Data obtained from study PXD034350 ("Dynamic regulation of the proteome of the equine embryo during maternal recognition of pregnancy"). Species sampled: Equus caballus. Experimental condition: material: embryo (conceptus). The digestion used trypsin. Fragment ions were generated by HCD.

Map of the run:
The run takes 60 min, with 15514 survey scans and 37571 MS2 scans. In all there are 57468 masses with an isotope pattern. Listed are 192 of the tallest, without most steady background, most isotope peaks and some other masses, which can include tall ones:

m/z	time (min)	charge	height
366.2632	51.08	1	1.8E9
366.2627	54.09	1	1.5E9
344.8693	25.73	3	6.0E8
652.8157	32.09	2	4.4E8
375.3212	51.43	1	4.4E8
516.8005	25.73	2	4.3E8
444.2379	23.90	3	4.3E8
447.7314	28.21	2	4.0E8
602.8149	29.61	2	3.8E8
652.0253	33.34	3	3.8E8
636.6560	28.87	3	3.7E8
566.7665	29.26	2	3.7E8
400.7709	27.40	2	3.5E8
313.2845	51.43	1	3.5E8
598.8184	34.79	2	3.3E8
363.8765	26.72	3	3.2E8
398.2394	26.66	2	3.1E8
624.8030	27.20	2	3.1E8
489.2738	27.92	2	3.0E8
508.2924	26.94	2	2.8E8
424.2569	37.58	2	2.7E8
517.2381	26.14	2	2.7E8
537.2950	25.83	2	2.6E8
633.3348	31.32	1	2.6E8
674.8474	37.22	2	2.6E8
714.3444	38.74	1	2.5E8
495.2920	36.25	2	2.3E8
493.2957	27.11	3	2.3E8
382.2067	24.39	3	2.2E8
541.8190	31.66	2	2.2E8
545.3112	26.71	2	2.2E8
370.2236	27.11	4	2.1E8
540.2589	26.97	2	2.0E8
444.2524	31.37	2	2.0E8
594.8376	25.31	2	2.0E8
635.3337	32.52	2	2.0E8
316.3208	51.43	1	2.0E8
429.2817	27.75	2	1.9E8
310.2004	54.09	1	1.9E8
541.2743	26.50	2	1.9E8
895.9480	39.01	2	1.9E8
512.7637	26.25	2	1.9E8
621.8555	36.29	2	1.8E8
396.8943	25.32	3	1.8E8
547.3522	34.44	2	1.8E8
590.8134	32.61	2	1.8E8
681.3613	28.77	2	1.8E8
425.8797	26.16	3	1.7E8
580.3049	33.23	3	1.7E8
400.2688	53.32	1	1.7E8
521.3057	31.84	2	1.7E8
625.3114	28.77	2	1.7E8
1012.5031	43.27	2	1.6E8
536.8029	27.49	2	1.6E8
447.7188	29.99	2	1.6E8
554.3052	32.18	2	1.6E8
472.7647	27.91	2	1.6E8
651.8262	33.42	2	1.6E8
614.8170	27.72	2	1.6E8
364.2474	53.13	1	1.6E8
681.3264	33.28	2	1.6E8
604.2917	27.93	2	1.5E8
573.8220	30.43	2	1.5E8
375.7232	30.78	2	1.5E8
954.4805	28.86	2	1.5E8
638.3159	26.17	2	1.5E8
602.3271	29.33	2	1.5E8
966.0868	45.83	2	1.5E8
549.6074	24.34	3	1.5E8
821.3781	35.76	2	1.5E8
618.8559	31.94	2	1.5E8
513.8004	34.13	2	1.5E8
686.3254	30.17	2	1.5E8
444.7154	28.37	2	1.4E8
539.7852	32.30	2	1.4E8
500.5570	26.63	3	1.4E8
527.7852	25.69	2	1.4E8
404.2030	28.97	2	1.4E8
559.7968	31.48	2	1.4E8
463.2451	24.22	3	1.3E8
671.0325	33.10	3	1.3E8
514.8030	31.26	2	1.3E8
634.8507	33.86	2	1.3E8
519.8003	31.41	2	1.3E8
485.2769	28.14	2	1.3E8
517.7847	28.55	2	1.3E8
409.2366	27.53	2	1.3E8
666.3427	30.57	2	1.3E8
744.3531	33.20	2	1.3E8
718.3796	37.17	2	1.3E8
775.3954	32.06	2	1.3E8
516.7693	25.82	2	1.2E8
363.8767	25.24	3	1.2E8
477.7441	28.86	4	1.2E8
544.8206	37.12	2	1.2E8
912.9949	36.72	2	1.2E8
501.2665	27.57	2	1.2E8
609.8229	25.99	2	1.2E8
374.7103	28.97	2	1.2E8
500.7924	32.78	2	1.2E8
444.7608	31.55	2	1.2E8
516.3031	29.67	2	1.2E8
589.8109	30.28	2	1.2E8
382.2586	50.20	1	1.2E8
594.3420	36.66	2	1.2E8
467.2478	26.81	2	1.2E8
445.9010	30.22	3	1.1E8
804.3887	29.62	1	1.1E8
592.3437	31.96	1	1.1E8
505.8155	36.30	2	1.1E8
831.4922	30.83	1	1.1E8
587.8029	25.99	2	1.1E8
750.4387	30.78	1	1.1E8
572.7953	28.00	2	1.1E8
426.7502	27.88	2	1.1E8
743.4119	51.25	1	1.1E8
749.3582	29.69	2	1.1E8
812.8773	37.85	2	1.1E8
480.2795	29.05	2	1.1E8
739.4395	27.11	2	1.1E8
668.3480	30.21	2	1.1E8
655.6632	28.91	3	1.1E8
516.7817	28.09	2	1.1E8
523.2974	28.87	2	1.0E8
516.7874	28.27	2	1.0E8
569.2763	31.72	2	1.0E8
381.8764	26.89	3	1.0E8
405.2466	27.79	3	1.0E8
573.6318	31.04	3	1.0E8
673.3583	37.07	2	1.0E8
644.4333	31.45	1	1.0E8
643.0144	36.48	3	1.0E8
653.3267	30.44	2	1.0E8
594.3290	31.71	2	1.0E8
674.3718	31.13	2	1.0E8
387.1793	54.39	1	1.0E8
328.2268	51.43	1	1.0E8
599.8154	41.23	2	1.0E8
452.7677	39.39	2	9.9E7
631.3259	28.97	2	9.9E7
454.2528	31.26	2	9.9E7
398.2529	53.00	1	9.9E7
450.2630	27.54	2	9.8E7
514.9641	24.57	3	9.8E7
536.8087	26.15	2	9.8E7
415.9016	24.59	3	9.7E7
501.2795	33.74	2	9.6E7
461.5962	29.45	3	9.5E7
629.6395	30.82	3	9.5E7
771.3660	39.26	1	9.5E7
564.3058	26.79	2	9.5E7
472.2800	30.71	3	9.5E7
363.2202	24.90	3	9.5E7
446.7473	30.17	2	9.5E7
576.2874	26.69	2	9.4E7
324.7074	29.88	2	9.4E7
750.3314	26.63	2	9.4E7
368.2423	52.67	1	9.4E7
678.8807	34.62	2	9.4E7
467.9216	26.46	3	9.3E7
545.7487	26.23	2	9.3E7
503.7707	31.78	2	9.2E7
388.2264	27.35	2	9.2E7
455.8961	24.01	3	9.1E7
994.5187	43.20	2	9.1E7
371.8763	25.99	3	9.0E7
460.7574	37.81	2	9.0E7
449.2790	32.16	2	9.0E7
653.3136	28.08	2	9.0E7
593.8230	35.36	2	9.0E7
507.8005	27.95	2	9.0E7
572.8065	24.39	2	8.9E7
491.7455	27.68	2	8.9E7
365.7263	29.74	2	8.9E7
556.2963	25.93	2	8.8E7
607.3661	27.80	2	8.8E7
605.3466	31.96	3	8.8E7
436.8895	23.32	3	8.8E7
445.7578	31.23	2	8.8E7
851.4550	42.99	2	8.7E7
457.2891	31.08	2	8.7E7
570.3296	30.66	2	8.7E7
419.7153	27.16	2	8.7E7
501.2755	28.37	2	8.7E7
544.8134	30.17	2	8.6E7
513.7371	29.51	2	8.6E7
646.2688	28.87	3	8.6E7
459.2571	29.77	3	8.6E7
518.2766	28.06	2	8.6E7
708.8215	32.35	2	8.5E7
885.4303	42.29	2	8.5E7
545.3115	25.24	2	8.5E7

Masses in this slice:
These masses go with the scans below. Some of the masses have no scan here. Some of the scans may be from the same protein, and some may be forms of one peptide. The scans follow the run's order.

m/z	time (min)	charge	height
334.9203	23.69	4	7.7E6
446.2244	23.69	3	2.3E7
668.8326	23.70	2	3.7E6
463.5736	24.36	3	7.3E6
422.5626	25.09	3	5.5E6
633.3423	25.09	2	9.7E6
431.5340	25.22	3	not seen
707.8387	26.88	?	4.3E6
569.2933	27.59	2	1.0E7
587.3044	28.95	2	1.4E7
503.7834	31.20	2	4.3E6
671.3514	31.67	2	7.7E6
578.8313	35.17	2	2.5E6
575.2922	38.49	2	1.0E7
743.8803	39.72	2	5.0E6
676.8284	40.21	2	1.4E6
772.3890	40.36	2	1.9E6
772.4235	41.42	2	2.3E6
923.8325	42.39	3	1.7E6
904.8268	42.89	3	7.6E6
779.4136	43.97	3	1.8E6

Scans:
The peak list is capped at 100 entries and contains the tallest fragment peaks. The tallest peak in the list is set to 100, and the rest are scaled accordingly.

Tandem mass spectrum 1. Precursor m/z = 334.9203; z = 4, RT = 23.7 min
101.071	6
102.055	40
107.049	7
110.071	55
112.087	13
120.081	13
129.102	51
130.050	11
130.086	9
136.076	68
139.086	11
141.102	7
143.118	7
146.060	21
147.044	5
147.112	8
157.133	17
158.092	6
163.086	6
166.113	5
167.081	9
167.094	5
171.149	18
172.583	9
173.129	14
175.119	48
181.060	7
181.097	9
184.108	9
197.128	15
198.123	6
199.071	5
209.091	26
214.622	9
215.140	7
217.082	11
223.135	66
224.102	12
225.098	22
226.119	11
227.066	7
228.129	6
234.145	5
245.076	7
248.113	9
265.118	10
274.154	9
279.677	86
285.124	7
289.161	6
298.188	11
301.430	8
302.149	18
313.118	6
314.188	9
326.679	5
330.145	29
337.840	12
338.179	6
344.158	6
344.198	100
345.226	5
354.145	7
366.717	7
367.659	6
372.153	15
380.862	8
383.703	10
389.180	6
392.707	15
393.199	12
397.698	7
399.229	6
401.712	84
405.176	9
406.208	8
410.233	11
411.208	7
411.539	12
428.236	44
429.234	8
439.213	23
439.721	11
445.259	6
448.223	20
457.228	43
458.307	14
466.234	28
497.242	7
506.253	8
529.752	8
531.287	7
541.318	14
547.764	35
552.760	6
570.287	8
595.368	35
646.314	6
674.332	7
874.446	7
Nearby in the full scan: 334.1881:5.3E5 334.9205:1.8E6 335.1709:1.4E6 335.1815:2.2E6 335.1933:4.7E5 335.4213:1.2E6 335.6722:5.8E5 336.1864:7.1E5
Suggested sequence: NKYEDEINRR
Match confidence: 99%
Fragment annotation: [(102.055, "immonium E"), (112.087, "immonium R-NH3"), (136.076, "immonium Y"), (158.092, "y1-NH3"), (166.113, "y2++"), (175.119, "y1"), (214.622, "y3-NH3++"), (217.082, "internal ED-CO"), (223.135, "y3++"), (226.119, "b2-NH3"), (227.066, "internal ED-H2O"), (245.076, "internal ED"), (279.677, "y4++"), (344.198, "y5++"), (389.180, "b3-NH3"), (392.707, "y6-H2O++"), (393.199, "y6-NH3++"), (401.712, "y6++"), (406.208, "b3"), (428.236, "y3-NH3"), (445.259, "y3"), (457.228, "y7-H2O++"), (466.234, "y7++"), (541.318, "y4-NH3"), (547.764, "y8++")]

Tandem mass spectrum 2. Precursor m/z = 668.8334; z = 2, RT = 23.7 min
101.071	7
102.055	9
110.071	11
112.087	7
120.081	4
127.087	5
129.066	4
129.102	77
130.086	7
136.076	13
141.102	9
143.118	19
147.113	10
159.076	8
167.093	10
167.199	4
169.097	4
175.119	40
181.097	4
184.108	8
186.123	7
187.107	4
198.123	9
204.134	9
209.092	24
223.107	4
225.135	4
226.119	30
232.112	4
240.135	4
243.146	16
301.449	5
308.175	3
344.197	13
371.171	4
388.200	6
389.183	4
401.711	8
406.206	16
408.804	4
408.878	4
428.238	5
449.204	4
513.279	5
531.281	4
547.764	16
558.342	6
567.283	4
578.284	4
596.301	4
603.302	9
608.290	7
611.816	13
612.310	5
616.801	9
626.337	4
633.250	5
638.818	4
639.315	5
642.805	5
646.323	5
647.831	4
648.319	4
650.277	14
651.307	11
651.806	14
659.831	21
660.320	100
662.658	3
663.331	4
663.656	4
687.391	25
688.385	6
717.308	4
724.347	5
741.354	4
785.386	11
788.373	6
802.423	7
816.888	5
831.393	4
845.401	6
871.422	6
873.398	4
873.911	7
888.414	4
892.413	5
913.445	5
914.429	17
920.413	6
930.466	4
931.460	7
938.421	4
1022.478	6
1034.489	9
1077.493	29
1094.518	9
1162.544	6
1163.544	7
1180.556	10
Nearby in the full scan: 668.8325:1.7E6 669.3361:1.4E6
Same neutral mass as scan 1, in a different charge state and at about the same time. Recurring here: scan 1's b3, y1, y5++, y6++ and y8++.
Suggested sequence: NKYEDEINRR
Match confidence: 99%
Fragment annotation: [(102.055, "immonium E"), (112.087, "immonium R-NH3"), (136.076, "immonium Y"), (175.119, "y1"), (225.135, "b2-H2O"), (226.119, "b2-NH3"), (243.146, "b2"), (344.197, "y5++"), (388.200, "b3-H2O"), (389.183, "b3-NH3"), (401.711, "y6++"), (406.206, "b3"), (428.238, "y3-NH3"), (513.279, "internal EINR"), (547.764, "y8++"), (558.342, "y4"), (603.302, "y9-NH3++"), (611.816, "y9++"), (633.250, "b5-NH3"), (650.277, "b5"), (659.831, "precursor-H2O++"), (660.320, "precursor-NH3++"), (687.391, "y5"), (785.386, "y6-NH3"), (802.423, "y6"), (892.413, "b7"), (913.445, "y7-H2O"), (914.429, "y7-NH3"), (931.460, "y7"), (1077.493, "y8-NH3"), (1094.518, "y8"), (1162.544, "b9"), (1163.544, "b9 13C")]

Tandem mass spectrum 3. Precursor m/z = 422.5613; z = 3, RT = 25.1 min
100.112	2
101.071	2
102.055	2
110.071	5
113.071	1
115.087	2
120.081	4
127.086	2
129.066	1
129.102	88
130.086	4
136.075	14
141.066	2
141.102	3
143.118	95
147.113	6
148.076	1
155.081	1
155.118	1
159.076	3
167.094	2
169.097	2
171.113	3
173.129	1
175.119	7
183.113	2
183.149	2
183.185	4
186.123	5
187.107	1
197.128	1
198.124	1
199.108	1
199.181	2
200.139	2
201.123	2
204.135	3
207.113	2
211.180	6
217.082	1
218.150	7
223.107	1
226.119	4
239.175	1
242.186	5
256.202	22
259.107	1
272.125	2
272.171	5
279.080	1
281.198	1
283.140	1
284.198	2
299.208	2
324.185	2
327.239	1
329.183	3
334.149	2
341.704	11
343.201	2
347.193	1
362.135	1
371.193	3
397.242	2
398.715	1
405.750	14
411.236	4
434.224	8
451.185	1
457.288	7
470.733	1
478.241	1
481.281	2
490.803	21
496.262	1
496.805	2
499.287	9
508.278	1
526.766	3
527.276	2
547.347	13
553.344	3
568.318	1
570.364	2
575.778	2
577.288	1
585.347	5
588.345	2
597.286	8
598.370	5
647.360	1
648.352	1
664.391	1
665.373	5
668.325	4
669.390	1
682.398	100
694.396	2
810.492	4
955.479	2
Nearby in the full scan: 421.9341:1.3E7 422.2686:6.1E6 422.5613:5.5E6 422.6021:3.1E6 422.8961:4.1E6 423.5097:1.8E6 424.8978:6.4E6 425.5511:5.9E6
Suggested sequence: KVVGDVAYSEAK
Match confidence: 90%
Fragment annotation: [(102.055, "immonium E"), (129.102, "y1-H2O"), (130.086, "y1-NH3"), (136.075, "immonium Y"), (147.113, "y1"), (155.118, "b3-H2O++"), (200.139, "y2-H2O"), (201.123, "y2-NH3"), (218.150, "y2"), (327.239, "b3"), (329.183, "y3-H2O"), (347.193, "y3"), (434.224, "y4"), (481.281, "b5-H2O"), (499.287, "b5"), (597.286, "y5"), (668.325, "y6"), (669.390, "b7")]

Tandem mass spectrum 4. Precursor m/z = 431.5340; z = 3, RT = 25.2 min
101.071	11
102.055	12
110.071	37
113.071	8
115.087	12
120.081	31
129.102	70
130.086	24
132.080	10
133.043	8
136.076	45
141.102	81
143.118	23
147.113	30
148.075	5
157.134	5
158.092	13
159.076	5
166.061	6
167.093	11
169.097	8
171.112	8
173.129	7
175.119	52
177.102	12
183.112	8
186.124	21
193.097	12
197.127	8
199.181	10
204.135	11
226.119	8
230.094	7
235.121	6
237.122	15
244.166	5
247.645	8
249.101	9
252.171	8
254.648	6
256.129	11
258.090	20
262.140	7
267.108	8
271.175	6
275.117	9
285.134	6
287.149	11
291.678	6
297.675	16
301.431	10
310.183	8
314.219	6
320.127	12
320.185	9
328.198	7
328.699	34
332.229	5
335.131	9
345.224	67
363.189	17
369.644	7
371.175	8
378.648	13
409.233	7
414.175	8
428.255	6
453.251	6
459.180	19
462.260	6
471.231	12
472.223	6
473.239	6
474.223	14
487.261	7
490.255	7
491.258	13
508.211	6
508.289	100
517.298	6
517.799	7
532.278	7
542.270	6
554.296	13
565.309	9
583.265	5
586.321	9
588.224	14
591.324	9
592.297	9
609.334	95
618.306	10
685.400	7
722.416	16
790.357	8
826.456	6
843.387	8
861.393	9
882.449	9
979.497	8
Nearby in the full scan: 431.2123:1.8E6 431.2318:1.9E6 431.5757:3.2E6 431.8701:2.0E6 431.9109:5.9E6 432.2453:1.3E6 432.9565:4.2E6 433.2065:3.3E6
Suggested sequence: (carb)-MFHELTQTDK
Match confidence: 70%
Fragment annotation: [(101.071, "immonium Q"), (102.055, "immonium E"), (110.071, "immonium H"), (120.081, "immonium F"), (129.102, "y1-H2O"), (130.086, "y1-NH3"), (147.113, "y1"), (230.094, "b3++"), (237.122, "y4-H2O++"), (262.140, "y2"), (363.189, "y3"), (459.180, "b3"), (473.239, "y4-H2O"), (474.223, "y4-NH3"), (588.224, "b4"), (592.297, "y5")]

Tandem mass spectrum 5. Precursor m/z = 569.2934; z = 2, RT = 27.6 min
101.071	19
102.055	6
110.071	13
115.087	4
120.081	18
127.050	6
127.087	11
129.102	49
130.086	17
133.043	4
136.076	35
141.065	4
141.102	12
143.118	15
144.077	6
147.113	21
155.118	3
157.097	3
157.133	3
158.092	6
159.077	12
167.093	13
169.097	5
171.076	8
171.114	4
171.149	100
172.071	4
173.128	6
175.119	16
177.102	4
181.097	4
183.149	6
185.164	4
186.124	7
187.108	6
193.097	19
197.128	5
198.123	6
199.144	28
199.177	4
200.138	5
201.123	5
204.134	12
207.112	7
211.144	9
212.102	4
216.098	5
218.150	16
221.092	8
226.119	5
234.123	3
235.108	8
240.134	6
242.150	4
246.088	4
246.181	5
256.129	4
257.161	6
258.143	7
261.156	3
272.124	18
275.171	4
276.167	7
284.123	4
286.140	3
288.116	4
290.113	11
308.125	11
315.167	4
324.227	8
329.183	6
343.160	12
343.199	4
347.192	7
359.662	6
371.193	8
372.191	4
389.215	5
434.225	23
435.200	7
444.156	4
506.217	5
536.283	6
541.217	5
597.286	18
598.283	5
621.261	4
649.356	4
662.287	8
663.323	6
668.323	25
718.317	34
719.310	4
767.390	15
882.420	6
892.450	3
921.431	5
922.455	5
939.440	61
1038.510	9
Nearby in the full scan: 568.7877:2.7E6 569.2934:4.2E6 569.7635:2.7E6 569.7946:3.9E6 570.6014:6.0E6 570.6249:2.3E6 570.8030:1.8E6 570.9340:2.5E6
Compared with scan 3, this peptide measures about 128.09 Da lighter. Shared peaks include scan 3's y1, y2, y3, y4, y5 and y6. Moved by the same mass: that scan's b3 to 199.144 (b2 here), b5 to 371.193 (b4 here).
Suggested sequence: VVGDVAYSEAK
Match confidence: 99%
Fragment annotation: [(102.055, "immonium E"), (129.102, "y1-H2O"), (130.086, "y1-NH3"), (136.076, "immonium Y"), (147.113, "y1"), (171.149, "a2"), (199.144, "b2"), (200.138, "y2-H2O"), (201.123, "y2-NH3"), (218.150, "y2"), (272.124, "internal VGD"), (286.140, "internal DVA"), (288.116, "internal SEA"), (329.183, "y3-H2O"), (343.160, "internal GDVA"), (343.199, "a4"), (347.192, "y3"), (371.193, "b4"), (434.225, "y4"), (597.286, "y5"), (668.323, "y6"), (767.390, "y7"), (882.420, "y8"), (921.431, "y9-H2O"), (939.440, "y9"), (1038.510, "y10")]

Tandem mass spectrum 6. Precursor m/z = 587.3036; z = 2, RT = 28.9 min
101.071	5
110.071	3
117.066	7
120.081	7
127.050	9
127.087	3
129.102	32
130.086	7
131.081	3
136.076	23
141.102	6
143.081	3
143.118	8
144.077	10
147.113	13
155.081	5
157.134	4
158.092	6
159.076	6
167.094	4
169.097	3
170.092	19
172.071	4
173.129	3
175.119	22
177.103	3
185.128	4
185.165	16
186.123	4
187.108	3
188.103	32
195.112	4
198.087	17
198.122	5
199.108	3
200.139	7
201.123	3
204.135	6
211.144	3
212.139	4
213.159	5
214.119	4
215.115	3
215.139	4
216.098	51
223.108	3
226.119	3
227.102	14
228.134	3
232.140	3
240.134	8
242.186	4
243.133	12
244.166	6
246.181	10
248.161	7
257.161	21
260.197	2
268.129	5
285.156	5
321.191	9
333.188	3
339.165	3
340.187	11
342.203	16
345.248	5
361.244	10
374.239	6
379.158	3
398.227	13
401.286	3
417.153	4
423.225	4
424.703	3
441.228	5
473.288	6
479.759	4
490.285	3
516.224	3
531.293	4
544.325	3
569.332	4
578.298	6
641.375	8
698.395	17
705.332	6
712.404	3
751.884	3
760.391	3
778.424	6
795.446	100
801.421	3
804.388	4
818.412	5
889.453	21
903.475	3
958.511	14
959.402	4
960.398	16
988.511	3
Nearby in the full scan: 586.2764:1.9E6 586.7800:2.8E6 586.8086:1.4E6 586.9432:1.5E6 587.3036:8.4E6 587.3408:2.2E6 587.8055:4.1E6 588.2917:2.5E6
Suggested sequence: (cam)-SAYPGPAGAGIR
Match confidence: 65%
Fragment annotation: [(117.066, "a1"), (127.087, "internal PG-CO"), (136.076, "immonium Y"), (141.102, "internal PA-CO"), (155.081, "internal PG"), (158.092, "y1-NH3"), (169.097, "internal PA"), (175.119, "y1"), (188.103, "a2"), (198.087, "b2-H2O"), (216.098, "b2"), (226.119, "internal GPA"), (321.191, "y7++"), (379.158, "b3"), (398.227, "y9++"), (473.288, "y5"), (479.759, "y10++"), (544.325, "y6"), (578.298, "precursor-H2O++"), (641.375, "y7"), (698.395, "y8"), (778.424, "y9-NH3"), (795.446, "y9"), (958.511, "y10")]

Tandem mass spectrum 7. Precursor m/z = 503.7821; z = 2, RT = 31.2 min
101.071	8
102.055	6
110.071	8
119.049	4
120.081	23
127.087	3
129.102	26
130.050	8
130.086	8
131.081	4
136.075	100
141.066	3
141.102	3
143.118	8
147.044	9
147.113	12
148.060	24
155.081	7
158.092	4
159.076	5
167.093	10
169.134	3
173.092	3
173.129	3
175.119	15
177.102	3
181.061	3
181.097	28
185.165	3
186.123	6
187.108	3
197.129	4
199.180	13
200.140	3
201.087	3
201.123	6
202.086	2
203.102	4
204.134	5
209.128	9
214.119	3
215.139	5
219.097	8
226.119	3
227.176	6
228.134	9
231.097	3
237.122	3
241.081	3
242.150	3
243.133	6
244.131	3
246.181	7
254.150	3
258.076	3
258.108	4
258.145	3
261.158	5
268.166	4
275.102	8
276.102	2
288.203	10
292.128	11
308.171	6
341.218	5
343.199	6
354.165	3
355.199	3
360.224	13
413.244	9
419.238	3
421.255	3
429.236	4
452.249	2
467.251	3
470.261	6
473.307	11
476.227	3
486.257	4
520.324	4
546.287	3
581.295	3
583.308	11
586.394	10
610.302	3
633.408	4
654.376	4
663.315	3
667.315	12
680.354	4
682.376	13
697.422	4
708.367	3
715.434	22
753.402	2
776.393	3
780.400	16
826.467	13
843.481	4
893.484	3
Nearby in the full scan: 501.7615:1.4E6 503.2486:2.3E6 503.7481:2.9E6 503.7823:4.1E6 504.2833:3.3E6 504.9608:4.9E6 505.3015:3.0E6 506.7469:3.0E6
Suggested sequence: YQELLNVK
Match confidence: 99%
Fragment annotation: [(101.071, "immonium Q"), (102.055, "immonium E"), (129.102, "y1-H2O"), (130.086, "y1-NH3"), (136.075, "immonium Y"), (147.113, "y1"), (246.181, "y2"), (275.102, "b2-NH3"), (292.128, "b2"), (341.218, "internal LLN"), (343.199, "y3-NH3"), (360.224, "y3"), (413.244, "y7-H2O++"), (470.261, "internal ELLN"), (473.307, "y4"), (586.394, "y5"), (697.422, "y6-H2O"), (715.434, "y6"), (826.467, "y7-NH3")]

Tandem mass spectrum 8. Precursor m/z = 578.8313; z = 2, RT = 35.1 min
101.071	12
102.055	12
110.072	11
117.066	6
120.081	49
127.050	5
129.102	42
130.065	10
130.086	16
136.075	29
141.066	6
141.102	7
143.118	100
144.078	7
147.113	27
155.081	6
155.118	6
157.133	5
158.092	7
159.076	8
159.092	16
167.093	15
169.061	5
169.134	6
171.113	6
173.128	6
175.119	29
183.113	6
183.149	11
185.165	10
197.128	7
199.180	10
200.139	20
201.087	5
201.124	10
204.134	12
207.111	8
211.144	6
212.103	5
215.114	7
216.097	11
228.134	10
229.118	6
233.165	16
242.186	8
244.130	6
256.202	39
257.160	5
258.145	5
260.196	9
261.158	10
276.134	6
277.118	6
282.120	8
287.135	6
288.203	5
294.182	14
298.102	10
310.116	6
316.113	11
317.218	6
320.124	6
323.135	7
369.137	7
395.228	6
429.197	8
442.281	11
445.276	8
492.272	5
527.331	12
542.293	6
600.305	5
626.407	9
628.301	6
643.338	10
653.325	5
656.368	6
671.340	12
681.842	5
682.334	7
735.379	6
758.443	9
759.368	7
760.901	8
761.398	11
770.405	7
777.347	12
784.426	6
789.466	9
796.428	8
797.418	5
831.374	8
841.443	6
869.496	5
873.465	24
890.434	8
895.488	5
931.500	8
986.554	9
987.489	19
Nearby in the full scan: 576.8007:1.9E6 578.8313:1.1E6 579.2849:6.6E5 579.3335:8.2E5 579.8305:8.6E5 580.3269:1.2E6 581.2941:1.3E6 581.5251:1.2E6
Suggested sequence: (cam)-LLDEAIQAVK
Match confidence: 75%
Fragment annotation: [(101.071, "immonium Q"), (102.055, "immonium E"), (129.102, "y1-H2O"), (130.086, "y1-NH3"), (143.118, "a1"), (147.113, "y1"), (171.113, "b1"), (256.202, "a2"), (298.102, "internal DEA-H2O"), (316.113, "internal DEA"), (317.218, "y3"), (429.197, "internal LDEA"), (445.276, "y4"), (758.443, "y7"), (873.465, "y8"), (986.554, "y9")]

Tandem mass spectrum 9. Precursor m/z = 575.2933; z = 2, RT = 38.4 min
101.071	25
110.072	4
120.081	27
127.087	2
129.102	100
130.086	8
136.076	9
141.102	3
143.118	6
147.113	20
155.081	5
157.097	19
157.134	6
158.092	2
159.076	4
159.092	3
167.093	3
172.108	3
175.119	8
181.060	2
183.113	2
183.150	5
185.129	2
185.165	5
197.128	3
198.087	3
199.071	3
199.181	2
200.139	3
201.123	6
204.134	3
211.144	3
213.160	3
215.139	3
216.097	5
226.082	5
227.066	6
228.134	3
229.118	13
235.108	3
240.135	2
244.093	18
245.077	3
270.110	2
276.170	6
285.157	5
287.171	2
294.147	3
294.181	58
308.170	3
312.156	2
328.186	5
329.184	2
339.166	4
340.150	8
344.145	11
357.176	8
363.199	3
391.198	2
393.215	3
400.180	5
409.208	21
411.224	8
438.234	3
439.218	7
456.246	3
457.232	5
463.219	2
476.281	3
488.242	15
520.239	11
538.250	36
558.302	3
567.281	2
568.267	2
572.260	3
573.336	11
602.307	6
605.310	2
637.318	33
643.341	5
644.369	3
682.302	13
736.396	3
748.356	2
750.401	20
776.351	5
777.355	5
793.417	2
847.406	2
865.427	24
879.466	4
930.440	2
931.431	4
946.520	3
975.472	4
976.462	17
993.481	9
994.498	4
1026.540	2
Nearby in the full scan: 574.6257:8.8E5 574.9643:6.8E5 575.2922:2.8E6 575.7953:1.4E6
Suggested sequence: GVQDLVEDFK
Match confidence: 99%
Fragment annotation: [(101.071, "immonium Q"), (120.081, "immonium F"), (129.102, "a2"), (130.086, "y1-NH3"), (147.113, "y1"), (157.097, "b2"), (185.165, "internal LV-CO"), (200.139, "internal VQ-CO"), (201.123, "internal DL-CO"), (213.160, "internal LV"), (216.097, "internal QD-CO"), (227.066, "internal ED-H2O"), (228.134, "internal VQ"), (229.118, "internal DL"), (244.093, "internal QD"), (245.077, "internal ED"), (276.170, "y2-H2O"), (285.157, "b3"), (294.181, "y2"), (328.186, "internal DLV"), (344.145, "internal VED"), (357.176, "internal QDL"), (391.198, "y3-H2O"), (400.180, "b4"), (409.208, "y3"), (456.246, "internal VQDL"), (457.232, "internal DLVE"), (488.242, "y8-H2O++"), (520.239, "y4-H2O"), (538.250, "y4"), (637.318, "y5"), (750.401, "y6"), (865.427, "y7"), (975.472, "y8-H2O"), (976.462, "y8-NH3"), (993.481, "y8")]

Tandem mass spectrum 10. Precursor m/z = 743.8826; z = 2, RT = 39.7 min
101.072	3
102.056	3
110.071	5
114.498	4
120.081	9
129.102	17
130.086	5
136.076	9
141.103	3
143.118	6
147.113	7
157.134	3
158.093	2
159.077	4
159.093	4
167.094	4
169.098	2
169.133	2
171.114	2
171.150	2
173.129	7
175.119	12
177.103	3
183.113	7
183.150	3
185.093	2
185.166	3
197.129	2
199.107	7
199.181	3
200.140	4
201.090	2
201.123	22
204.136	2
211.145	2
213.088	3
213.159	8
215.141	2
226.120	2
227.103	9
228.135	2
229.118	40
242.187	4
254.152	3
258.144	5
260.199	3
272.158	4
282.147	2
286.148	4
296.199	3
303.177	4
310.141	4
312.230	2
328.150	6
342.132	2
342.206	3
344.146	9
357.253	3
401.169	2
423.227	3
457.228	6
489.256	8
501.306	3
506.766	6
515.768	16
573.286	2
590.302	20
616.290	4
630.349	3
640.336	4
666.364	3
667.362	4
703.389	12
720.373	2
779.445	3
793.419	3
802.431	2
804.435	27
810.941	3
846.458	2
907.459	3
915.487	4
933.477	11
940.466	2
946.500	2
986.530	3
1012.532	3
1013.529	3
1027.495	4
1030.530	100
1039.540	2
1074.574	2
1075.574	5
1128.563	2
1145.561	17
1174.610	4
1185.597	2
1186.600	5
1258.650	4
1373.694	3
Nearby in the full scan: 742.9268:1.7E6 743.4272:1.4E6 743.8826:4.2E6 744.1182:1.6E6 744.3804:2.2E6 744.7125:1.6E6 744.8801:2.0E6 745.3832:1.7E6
Suggested sequence: LDIDPETITWQR
Match confidence: 99%
Fragment annotation: [(101.072, "immonium Q"), (102.056, "immonium E"), (158.093, "y1-NH3"), (159.093, "immonium W"), (175.119, "y1"), (185.093, "internal DP-CO"), (197.129, "internal TI-H2O"), (199.107, "internal PE-CO"), (201.123, "a2"), (213.088, "internal DP"), (215.141, "internal TI"), (227.103, "internal PE"), (229.118, "b2"), (286.148, "y2-NH3"), (303.177, "y2"), (310.141, "internal PET-H2O"), (328.150, "internal PET"), (342.132, "internal DPE"), (342.206, "b3"), (344.146, "internal DID"), (457.228, "b4"), (489.256, "y3"), (506.766, "y8-H2O++"), (515.768, "y8++"), (573.286, "y9++"), (590.302, "y4"), (703.389, "y5"), (804.435, "y6"), (933.477, "y7"), (1012.532, "y8-H2O"), (1013.529, "y8-H2O 13C"), (1030.530, "y8"), (1145.561, "y9"), (1258.650, "y10")]

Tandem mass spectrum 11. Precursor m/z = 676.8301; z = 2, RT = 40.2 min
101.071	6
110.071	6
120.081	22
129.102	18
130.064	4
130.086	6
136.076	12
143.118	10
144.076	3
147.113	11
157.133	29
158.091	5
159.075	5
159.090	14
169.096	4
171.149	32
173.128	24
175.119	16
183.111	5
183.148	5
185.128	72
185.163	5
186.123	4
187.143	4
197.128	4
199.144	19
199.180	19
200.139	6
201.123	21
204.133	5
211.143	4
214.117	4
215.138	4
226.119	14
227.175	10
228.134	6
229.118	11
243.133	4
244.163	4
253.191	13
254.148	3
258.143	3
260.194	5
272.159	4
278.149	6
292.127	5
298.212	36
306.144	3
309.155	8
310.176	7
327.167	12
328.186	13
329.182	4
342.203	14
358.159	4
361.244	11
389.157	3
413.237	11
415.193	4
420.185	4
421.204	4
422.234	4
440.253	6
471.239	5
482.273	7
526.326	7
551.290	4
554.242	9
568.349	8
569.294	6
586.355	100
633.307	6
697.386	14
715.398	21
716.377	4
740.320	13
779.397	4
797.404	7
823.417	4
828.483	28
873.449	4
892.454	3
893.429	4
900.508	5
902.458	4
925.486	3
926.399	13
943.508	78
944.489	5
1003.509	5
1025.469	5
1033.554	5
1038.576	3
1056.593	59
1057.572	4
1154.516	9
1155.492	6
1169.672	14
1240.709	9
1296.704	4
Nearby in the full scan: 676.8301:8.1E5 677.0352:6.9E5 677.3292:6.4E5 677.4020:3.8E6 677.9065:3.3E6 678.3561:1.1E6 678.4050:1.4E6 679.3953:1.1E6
Suggested sequence: VVEVWWDEYK
Match confidence: 90%
Fragment annotation: [(129.102, "y1-H2O"), (130.086, "y1-NH3"), (136.076, "immonium Y"), (147.113, "y1"), (159.090, "immonium W"), (171.149, "a2"), (199.144, "b2"), (310.176, "y2"), (328.186, "b3"), (421.204, "y3-H2O"), (554.242, "y4"), (740.320, "y5"), (926.399, "y6"), (1025.469, "y7"), (1154.516, "y8")]
Likely interfering peptide: IAILDIEPQTLK/2 at m/z 677.40, with b2 185.128, y2 260.194, b3 298.212, y3 361.244, b5 526.326, y5 586.355, y6 715.398, y7 828.483, y8 943.508, y9 1056.593, y10 1169.672, y11 1240.709

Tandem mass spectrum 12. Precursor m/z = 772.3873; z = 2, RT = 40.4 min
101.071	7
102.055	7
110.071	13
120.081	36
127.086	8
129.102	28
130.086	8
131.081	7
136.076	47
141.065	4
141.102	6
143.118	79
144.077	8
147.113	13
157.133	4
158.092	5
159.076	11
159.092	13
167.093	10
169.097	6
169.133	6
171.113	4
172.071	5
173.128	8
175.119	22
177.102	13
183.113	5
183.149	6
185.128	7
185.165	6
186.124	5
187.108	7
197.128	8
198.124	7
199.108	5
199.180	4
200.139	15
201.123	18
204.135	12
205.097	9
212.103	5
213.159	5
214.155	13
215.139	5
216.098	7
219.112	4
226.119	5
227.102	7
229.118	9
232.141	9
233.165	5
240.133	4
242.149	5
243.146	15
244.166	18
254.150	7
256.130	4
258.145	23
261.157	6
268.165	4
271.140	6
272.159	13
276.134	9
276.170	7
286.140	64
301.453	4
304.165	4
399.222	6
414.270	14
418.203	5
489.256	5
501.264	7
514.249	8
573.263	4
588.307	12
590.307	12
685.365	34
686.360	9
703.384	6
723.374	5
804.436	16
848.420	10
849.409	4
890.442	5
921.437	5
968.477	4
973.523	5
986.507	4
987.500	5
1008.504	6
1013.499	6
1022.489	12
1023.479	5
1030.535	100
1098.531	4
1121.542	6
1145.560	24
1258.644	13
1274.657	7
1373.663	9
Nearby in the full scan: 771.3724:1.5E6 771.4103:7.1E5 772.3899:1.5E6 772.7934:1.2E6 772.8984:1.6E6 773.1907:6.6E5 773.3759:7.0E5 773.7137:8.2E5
Against scan 10, this peptide measures about 57.01 Da heavier. Recurring here: scan 10's y1, y3, y4, y5, y6, y8, y9 and y10. Shifted by that mass: that scan's b3 to 399.222, b4 to 514.249.
Suggested sequence: (cam)-LDIDPETITWQR
Match confidence: 80%
Fragment annotation: [(101.071, "immonium Q"), (102.055, "immonium E"), (143.118, "a1"), (158.092, "y1-NH3"), (159.092, "immonium W"), (171.113, "b1"), (175.119, "y1"), (197.128, "internal TI-H2O"), (199.108, "internal PE-CO"), (201.123, "internal DI-CO"), (215.139, "internal TI"), (227.102, "internal PE"), (229.118, "internal DI"), (258.145, "a2"), (286.140, "b2"), (399.222, "b3"), (489.256, "y3"), (514.249, "b4"), (590.307, "y4"), (686.360, "y5-NH3"), (703.384, "y5"), (804.436, "y6"), (1013.499, "y8-NH3"), (1030.535, "y8"), (1145.560, "y9"), (1258.644, "y10"), (1373.663, "y11")]

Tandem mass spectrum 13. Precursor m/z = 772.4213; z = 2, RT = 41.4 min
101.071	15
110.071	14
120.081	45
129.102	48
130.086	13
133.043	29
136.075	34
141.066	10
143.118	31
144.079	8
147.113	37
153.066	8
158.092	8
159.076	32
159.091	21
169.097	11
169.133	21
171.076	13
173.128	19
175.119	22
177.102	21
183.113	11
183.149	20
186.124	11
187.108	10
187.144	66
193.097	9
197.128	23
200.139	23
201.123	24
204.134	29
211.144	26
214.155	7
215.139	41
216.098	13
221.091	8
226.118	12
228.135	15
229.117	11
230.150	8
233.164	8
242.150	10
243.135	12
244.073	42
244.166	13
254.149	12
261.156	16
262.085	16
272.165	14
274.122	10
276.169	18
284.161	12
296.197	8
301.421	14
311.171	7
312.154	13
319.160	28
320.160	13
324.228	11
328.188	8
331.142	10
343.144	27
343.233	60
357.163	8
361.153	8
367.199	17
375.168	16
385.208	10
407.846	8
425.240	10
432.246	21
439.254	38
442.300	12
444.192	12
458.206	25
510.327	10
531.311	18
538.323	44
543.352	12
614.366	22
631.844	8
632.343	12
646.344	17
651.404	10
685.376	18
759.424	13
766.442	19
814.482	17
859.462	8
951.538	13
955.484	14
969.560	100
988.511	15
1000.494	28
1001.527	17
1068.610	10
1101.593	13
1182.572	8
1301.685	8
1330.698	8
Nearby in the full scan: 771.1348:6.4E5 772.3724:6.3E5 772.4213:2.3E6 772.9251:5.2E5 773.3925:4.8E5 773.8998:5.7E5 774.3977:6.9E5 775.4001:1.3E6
Suggested sequence: TIC(cam)TVPIIDVIN(deam)GK
Match confidence: 99%
Fragment annotation: [(129.102, "y1-H2O"), (130.086, "y1-NH3"), (133.043, "immonium C(cam)"), (147.113, "y1"), (186.124, "y2-H2O"), (187.108, "y2-NH3"), (187.144, "a2"), (197.128, "b2-H2O"), (204.134, "y2"), (215.139, "b2"), (319.160, "y3"), (324.228, "internal PII"), (328.188, "internal IDV"), (343.144, "internal C(cam)TV-H2O"), (361.153, "internal C(cam)TV"), (375.168, "b3"), (385.208, "internal VIN(deam)G"), (432.246, "y4"), (439.254, "internal PIID"), (458.206, "b4-H2O"), (531.311, "y5"), (538.323, "internal PIIDV"), (646.344, "y6"), (651.404, "internal PIIDVI"), (759.424, "y7"), (969.560, "y9")]

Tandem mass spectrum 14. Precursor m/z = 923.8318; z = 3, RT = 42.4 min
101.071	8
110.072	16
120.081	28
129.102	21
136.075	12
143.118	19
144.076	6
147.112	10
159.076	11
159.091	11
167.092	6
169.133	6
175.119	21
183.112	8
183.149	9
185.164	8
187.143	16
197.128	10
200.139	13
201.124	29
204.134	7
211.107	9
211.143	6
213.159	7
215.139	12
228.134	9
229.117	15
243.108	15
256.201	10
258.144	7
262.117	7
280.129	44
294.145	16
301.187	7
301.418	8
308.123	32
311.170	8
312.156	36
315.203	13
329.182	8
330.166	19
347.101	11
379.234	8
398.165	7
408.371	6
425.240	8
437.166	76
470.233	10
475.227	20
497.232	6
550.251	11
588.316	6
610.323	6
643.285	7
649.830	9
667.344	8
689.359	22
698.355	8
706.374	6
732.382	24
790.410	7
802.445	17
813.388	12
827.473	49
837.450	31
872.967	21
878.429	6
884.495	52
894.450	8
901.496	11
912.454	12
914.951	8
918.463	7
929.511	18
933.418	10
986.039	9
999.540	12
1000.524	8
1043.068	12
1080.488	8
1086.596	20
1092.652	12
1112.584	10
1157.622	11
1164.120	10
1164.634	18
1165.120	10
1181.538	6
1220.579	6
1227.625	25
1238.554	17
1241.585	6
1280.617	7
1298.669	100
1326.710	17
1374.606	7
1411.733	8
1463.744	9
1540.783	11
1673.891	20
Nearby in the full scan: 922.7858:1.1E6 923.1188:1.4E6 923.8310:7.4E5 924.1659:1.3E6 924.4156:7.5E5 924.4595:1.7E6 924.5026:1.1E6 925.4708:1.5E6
Suggested sequence: EVTINQNLLAPLHVDID(cam)PSIQQVR
Match confidence: 55%
Competing matches: EVTINQNLLAPLHVD(cam)IDPSIQQVR (10%)
Localization is not certain.
Fragment annotation for the leading candidate: [(101.071, "immonium Q"), (110.072, "immonium H"), (175.119, "y1"), (201.124, "a2"), (211.107, "b2-H2O"), (229.117, "b2"), (311.170, "internal TIN-H2O"), (312.156, "b3-H2O"), (329.182, "internal TIN"), (330.166, "b3"), (425.240, "b4-H2O"), (470.233, "internal INQN"), (667.344, "b6-H2O"), (732.382, "y12++"), (827.473, "y7"), (837.450, "y14++"), (872.967, "y15++"), (929.511, "y16++"), (986.039, "y17++"), (1043.068, "y18++"), (1112.584, "y9"), (1164.120, "y20++"), (1227.625, "y10"), (1326.710, "y11"), (1463.744, "y12"), (1673.891, "y14")]

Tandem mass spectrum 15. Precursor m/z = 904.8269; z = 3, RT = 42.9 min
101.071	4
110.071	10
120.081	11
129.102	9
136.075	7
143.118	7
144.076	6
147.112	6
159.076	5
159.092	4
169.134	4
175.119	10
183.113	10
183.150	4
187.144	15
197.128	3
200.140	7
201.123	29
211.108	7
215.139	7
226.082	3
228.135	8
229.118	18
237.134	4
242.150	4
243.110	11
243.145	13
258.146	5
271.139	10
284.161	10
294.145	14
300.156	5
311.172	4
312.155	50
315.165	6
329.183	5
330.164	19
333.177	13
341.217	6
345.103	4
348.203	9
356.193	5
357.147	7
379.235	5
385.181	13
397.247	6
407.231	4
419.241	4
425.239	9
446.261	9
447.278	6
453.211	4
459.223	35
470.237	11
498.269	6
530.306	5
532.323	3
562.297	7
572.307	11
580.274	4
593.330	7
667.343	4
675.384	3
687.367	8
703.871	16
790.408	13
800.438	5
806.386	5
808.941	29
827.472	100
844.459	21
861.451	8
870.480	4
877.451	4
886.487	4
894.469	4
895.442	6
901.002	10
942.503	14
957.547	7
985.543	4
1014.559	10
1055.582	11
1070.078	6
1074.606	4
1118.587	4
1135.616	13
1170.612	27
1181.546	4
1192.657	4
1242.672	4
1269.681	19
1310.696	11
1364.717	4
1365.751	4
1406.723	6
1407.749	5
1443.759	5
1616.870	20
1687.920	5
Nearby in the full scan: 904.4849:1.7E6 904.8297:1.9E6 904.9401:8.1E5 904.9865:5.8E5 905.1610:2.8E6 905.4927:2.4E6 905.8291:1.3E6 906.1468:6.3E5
Suggested sequence: EVTINQNLLAPLHVDIDPSIQQVR
Match confidence: 99%
Fragment annotation: [(101.071, "immonium Q"), (110.071, "immonium H"), (175.119, "y1"), (187.144, "internal TI-CO"), (197.128, "internal TI-H2O"), (200.140, "internal IN-CO"), (201.123, "a2"), (211.108, "b2-H2O"), (215.139, "internal TI"), (228.135, "internal IN"), (229.118, "b2"), (237.134, "internal HV"), (242.150, "internal IQ"), (243.110, "internal NQ"), (311.172, "internal TIN-H2O"), (312.155, "b3-H2O"), (329.183, "internal TIN"), (330.164, "b3"), (341.217, "internal NLL"), (348.203, "internal PLH"), (356.193, "internal INQ"), (419.241, "internal APLH"), (425.239, "b4-H2O"), (470.237, "internal INQN"), (530.306, "y4"), (562.297, "internal PLHVD"), (667.343, "b6-H2O"), (675.384, "internal PLHVDI"), (703.871, "y12++"), (800.438, "y14-NH3++"), (808.941, "y14++"), (827.472, "y7"), (844.459, "y15++"), (894.469, "b8-H2O"), (895.442, "b8-NH3"), (901.002, "y16++"), (942.503, "y8"), (957.547, "y17++"), (1014.559, "y18++"), (1055.582, "y9"), (1070.078, "y19-NH3++"), (1135.616, "y20++"), (1170.612, "y10"), (1242.672, "y22++"), (1269.681, "y11"), (1406.723, "y12"), (1616.870, "y14"), (1687.920, "y15")]

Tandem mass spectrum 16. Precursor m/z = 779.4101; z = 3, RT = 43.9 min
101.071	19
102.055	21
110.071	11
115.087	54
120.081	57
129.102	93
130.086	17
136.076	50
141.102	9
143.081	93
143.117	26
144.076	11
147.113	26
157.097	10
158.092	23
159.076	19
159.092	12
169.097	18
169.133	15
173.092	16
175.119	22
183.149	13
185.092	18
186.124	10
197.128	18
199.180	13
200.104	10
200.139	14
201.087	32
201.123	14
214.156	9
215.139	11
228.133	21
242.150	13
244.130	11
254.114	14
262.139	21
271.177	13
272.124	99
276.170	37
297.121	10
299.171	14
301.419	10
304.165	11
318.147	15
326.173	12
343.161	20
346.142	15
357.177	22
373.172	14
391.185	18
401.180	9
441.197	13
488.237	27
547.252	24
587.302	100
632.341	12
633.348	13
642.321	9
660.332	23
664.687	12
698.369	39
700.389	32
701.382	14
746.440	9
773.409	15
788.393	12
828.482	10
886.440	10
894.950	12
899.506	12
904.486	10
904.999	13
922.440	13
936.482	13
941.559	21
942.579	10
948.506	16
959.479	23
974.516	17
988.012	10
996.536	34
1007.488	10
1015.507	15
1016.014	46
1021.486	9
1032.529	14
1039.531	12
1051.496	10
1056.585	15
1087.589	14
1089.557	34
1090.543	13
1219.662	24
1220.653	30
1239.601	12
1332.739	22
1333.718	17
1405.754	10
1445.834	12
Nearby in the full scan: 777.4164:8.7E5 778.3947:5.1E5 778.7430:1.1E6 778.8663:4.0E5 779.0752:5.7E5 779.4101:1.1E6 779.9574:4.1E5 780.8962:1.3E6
Suggested sequence: AAEAPSSFQLLYDLKLPVEDK selected as M+2
Match confidence: 90%
Competing matches: AAEAPSSFQ(deam)LLYDLKLPVEDK selected as M+1 (5%)
The 1 Da shift has two readings: isotope or deamidation.
Fragment annotation for the leading candidate: [(101.071, "immonium Q"), (102.055, "immonium E"), (115.087, "a2"), (120.081, "immonium F"), (129.102, "y1-H2O"), (130.086, "y1-NH3"), (136.076, "immonium Y"), (143.081, "b2"), (147.113, "y1"), (244.130, "a3"), (254.114, "b3-H2O"), (262.139, "y2"), (272.124, "b3"), (326.173, "internal PVE"), (343.161, "b4"), (373.172, "y3-H2O"), (391.185, "y3"), (441.197, "internal PVED"), (547.252, "internal PSSFQ"), (587.302, "y5"), (660.332, "internal PSSFQL"), (700.389, "y6"), (828.482, "y7"), (904.486, "y15++"), (941.559, "y8"), (996.536, "y17++"), (1056.585, "y9"), (1219.662, "y10"), (1332.739, "y11"), (1445.834, "y12")]

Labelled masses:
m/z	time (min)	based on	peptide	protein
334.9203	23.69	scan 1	NKYEDEINRR	KRT7 (or a close relative)
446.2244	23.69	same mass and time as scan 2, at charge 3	NKYEDEINRR	KRT7 (or a close relative)
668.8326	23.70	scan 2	NKYEDEINRR	KRT7 (or a close relative)
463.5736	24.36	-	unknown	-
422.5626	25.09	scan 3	KVVGDVAYSEAK	MTHFD1
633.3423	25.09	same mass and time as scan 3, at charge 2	KVVGDVAYSEAK	MTHFD1
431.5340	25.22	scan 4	(carb)-MFHELTQTDK (uncertain)	MTHFD1, if the peptide is right
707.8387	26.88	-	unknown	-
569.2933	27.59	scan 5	VVGDVAYSEAK	MTHFD1
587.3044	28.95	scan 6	(cam)-SAYPGPAGAGIR (uncertain)	KRT7 (or a close relative), if the peptide is right
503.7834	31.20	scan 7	YQELLNVK	KRT7 (or a close relative)
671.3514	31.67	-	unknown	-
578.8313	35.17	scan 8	(cam)-LLDEAIQAVK (uncertain)	VPS35, if the peptide is right
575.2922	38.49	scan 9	GVQDLVEDFK	KRT7 (or a close relative)
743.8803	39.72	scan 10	LDIDPETITWQR	MTHFD1
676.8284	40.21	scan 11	VVEVWWDEYK	GALNT7
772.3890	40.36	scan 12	(cam)-LDIDPETITWQR (uncertain)	MTHFD1, if the peptide is right
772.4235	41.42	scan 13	TIC(cam)TVPIIDVIN(deam)GK	GALNT7
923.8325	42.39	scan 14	EVTINQNLLAPLHVDID(cam)PSIQQVR (uncertain)	KRT7 (or a close relative), if the peptide is right
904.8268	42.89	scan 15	EVTINQNLLAPLHVDIDPSIQQVR	KRT7 (or a close relative)
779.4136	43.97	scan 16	AAEAPSSFQLLYDLKLPVEDK selected as M+2	MTHFD1

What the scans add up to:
- Scans 1, 2, 7, 9 and 15: 4 peptides of Keratin, type II cytoskeletal 7 (KRT7, A0A5F5Q155). These scans cover residues 65-88, 168-187 and 375-382 of its 504 residues. Scans 6 and 14 may belong here too.
- Scans 3, 5, 10 and 16: 4 peptides of C-1-tetrahydrofolate synthase, cytoplasmic (MTHFD1, A0A9L0SVF2). These scans cover residues 251-262, 521-532 and 805-825 of its 941 residues. Scans 4 and 12 may belong here too.
- Scans 11 and 13: 2 peptides of Polypeptide N-acetylgalactosaminyltransferase (GALNT7, A0A9L0TI41). These scans cover residues 370-383 and 515-524 of its 704 residues.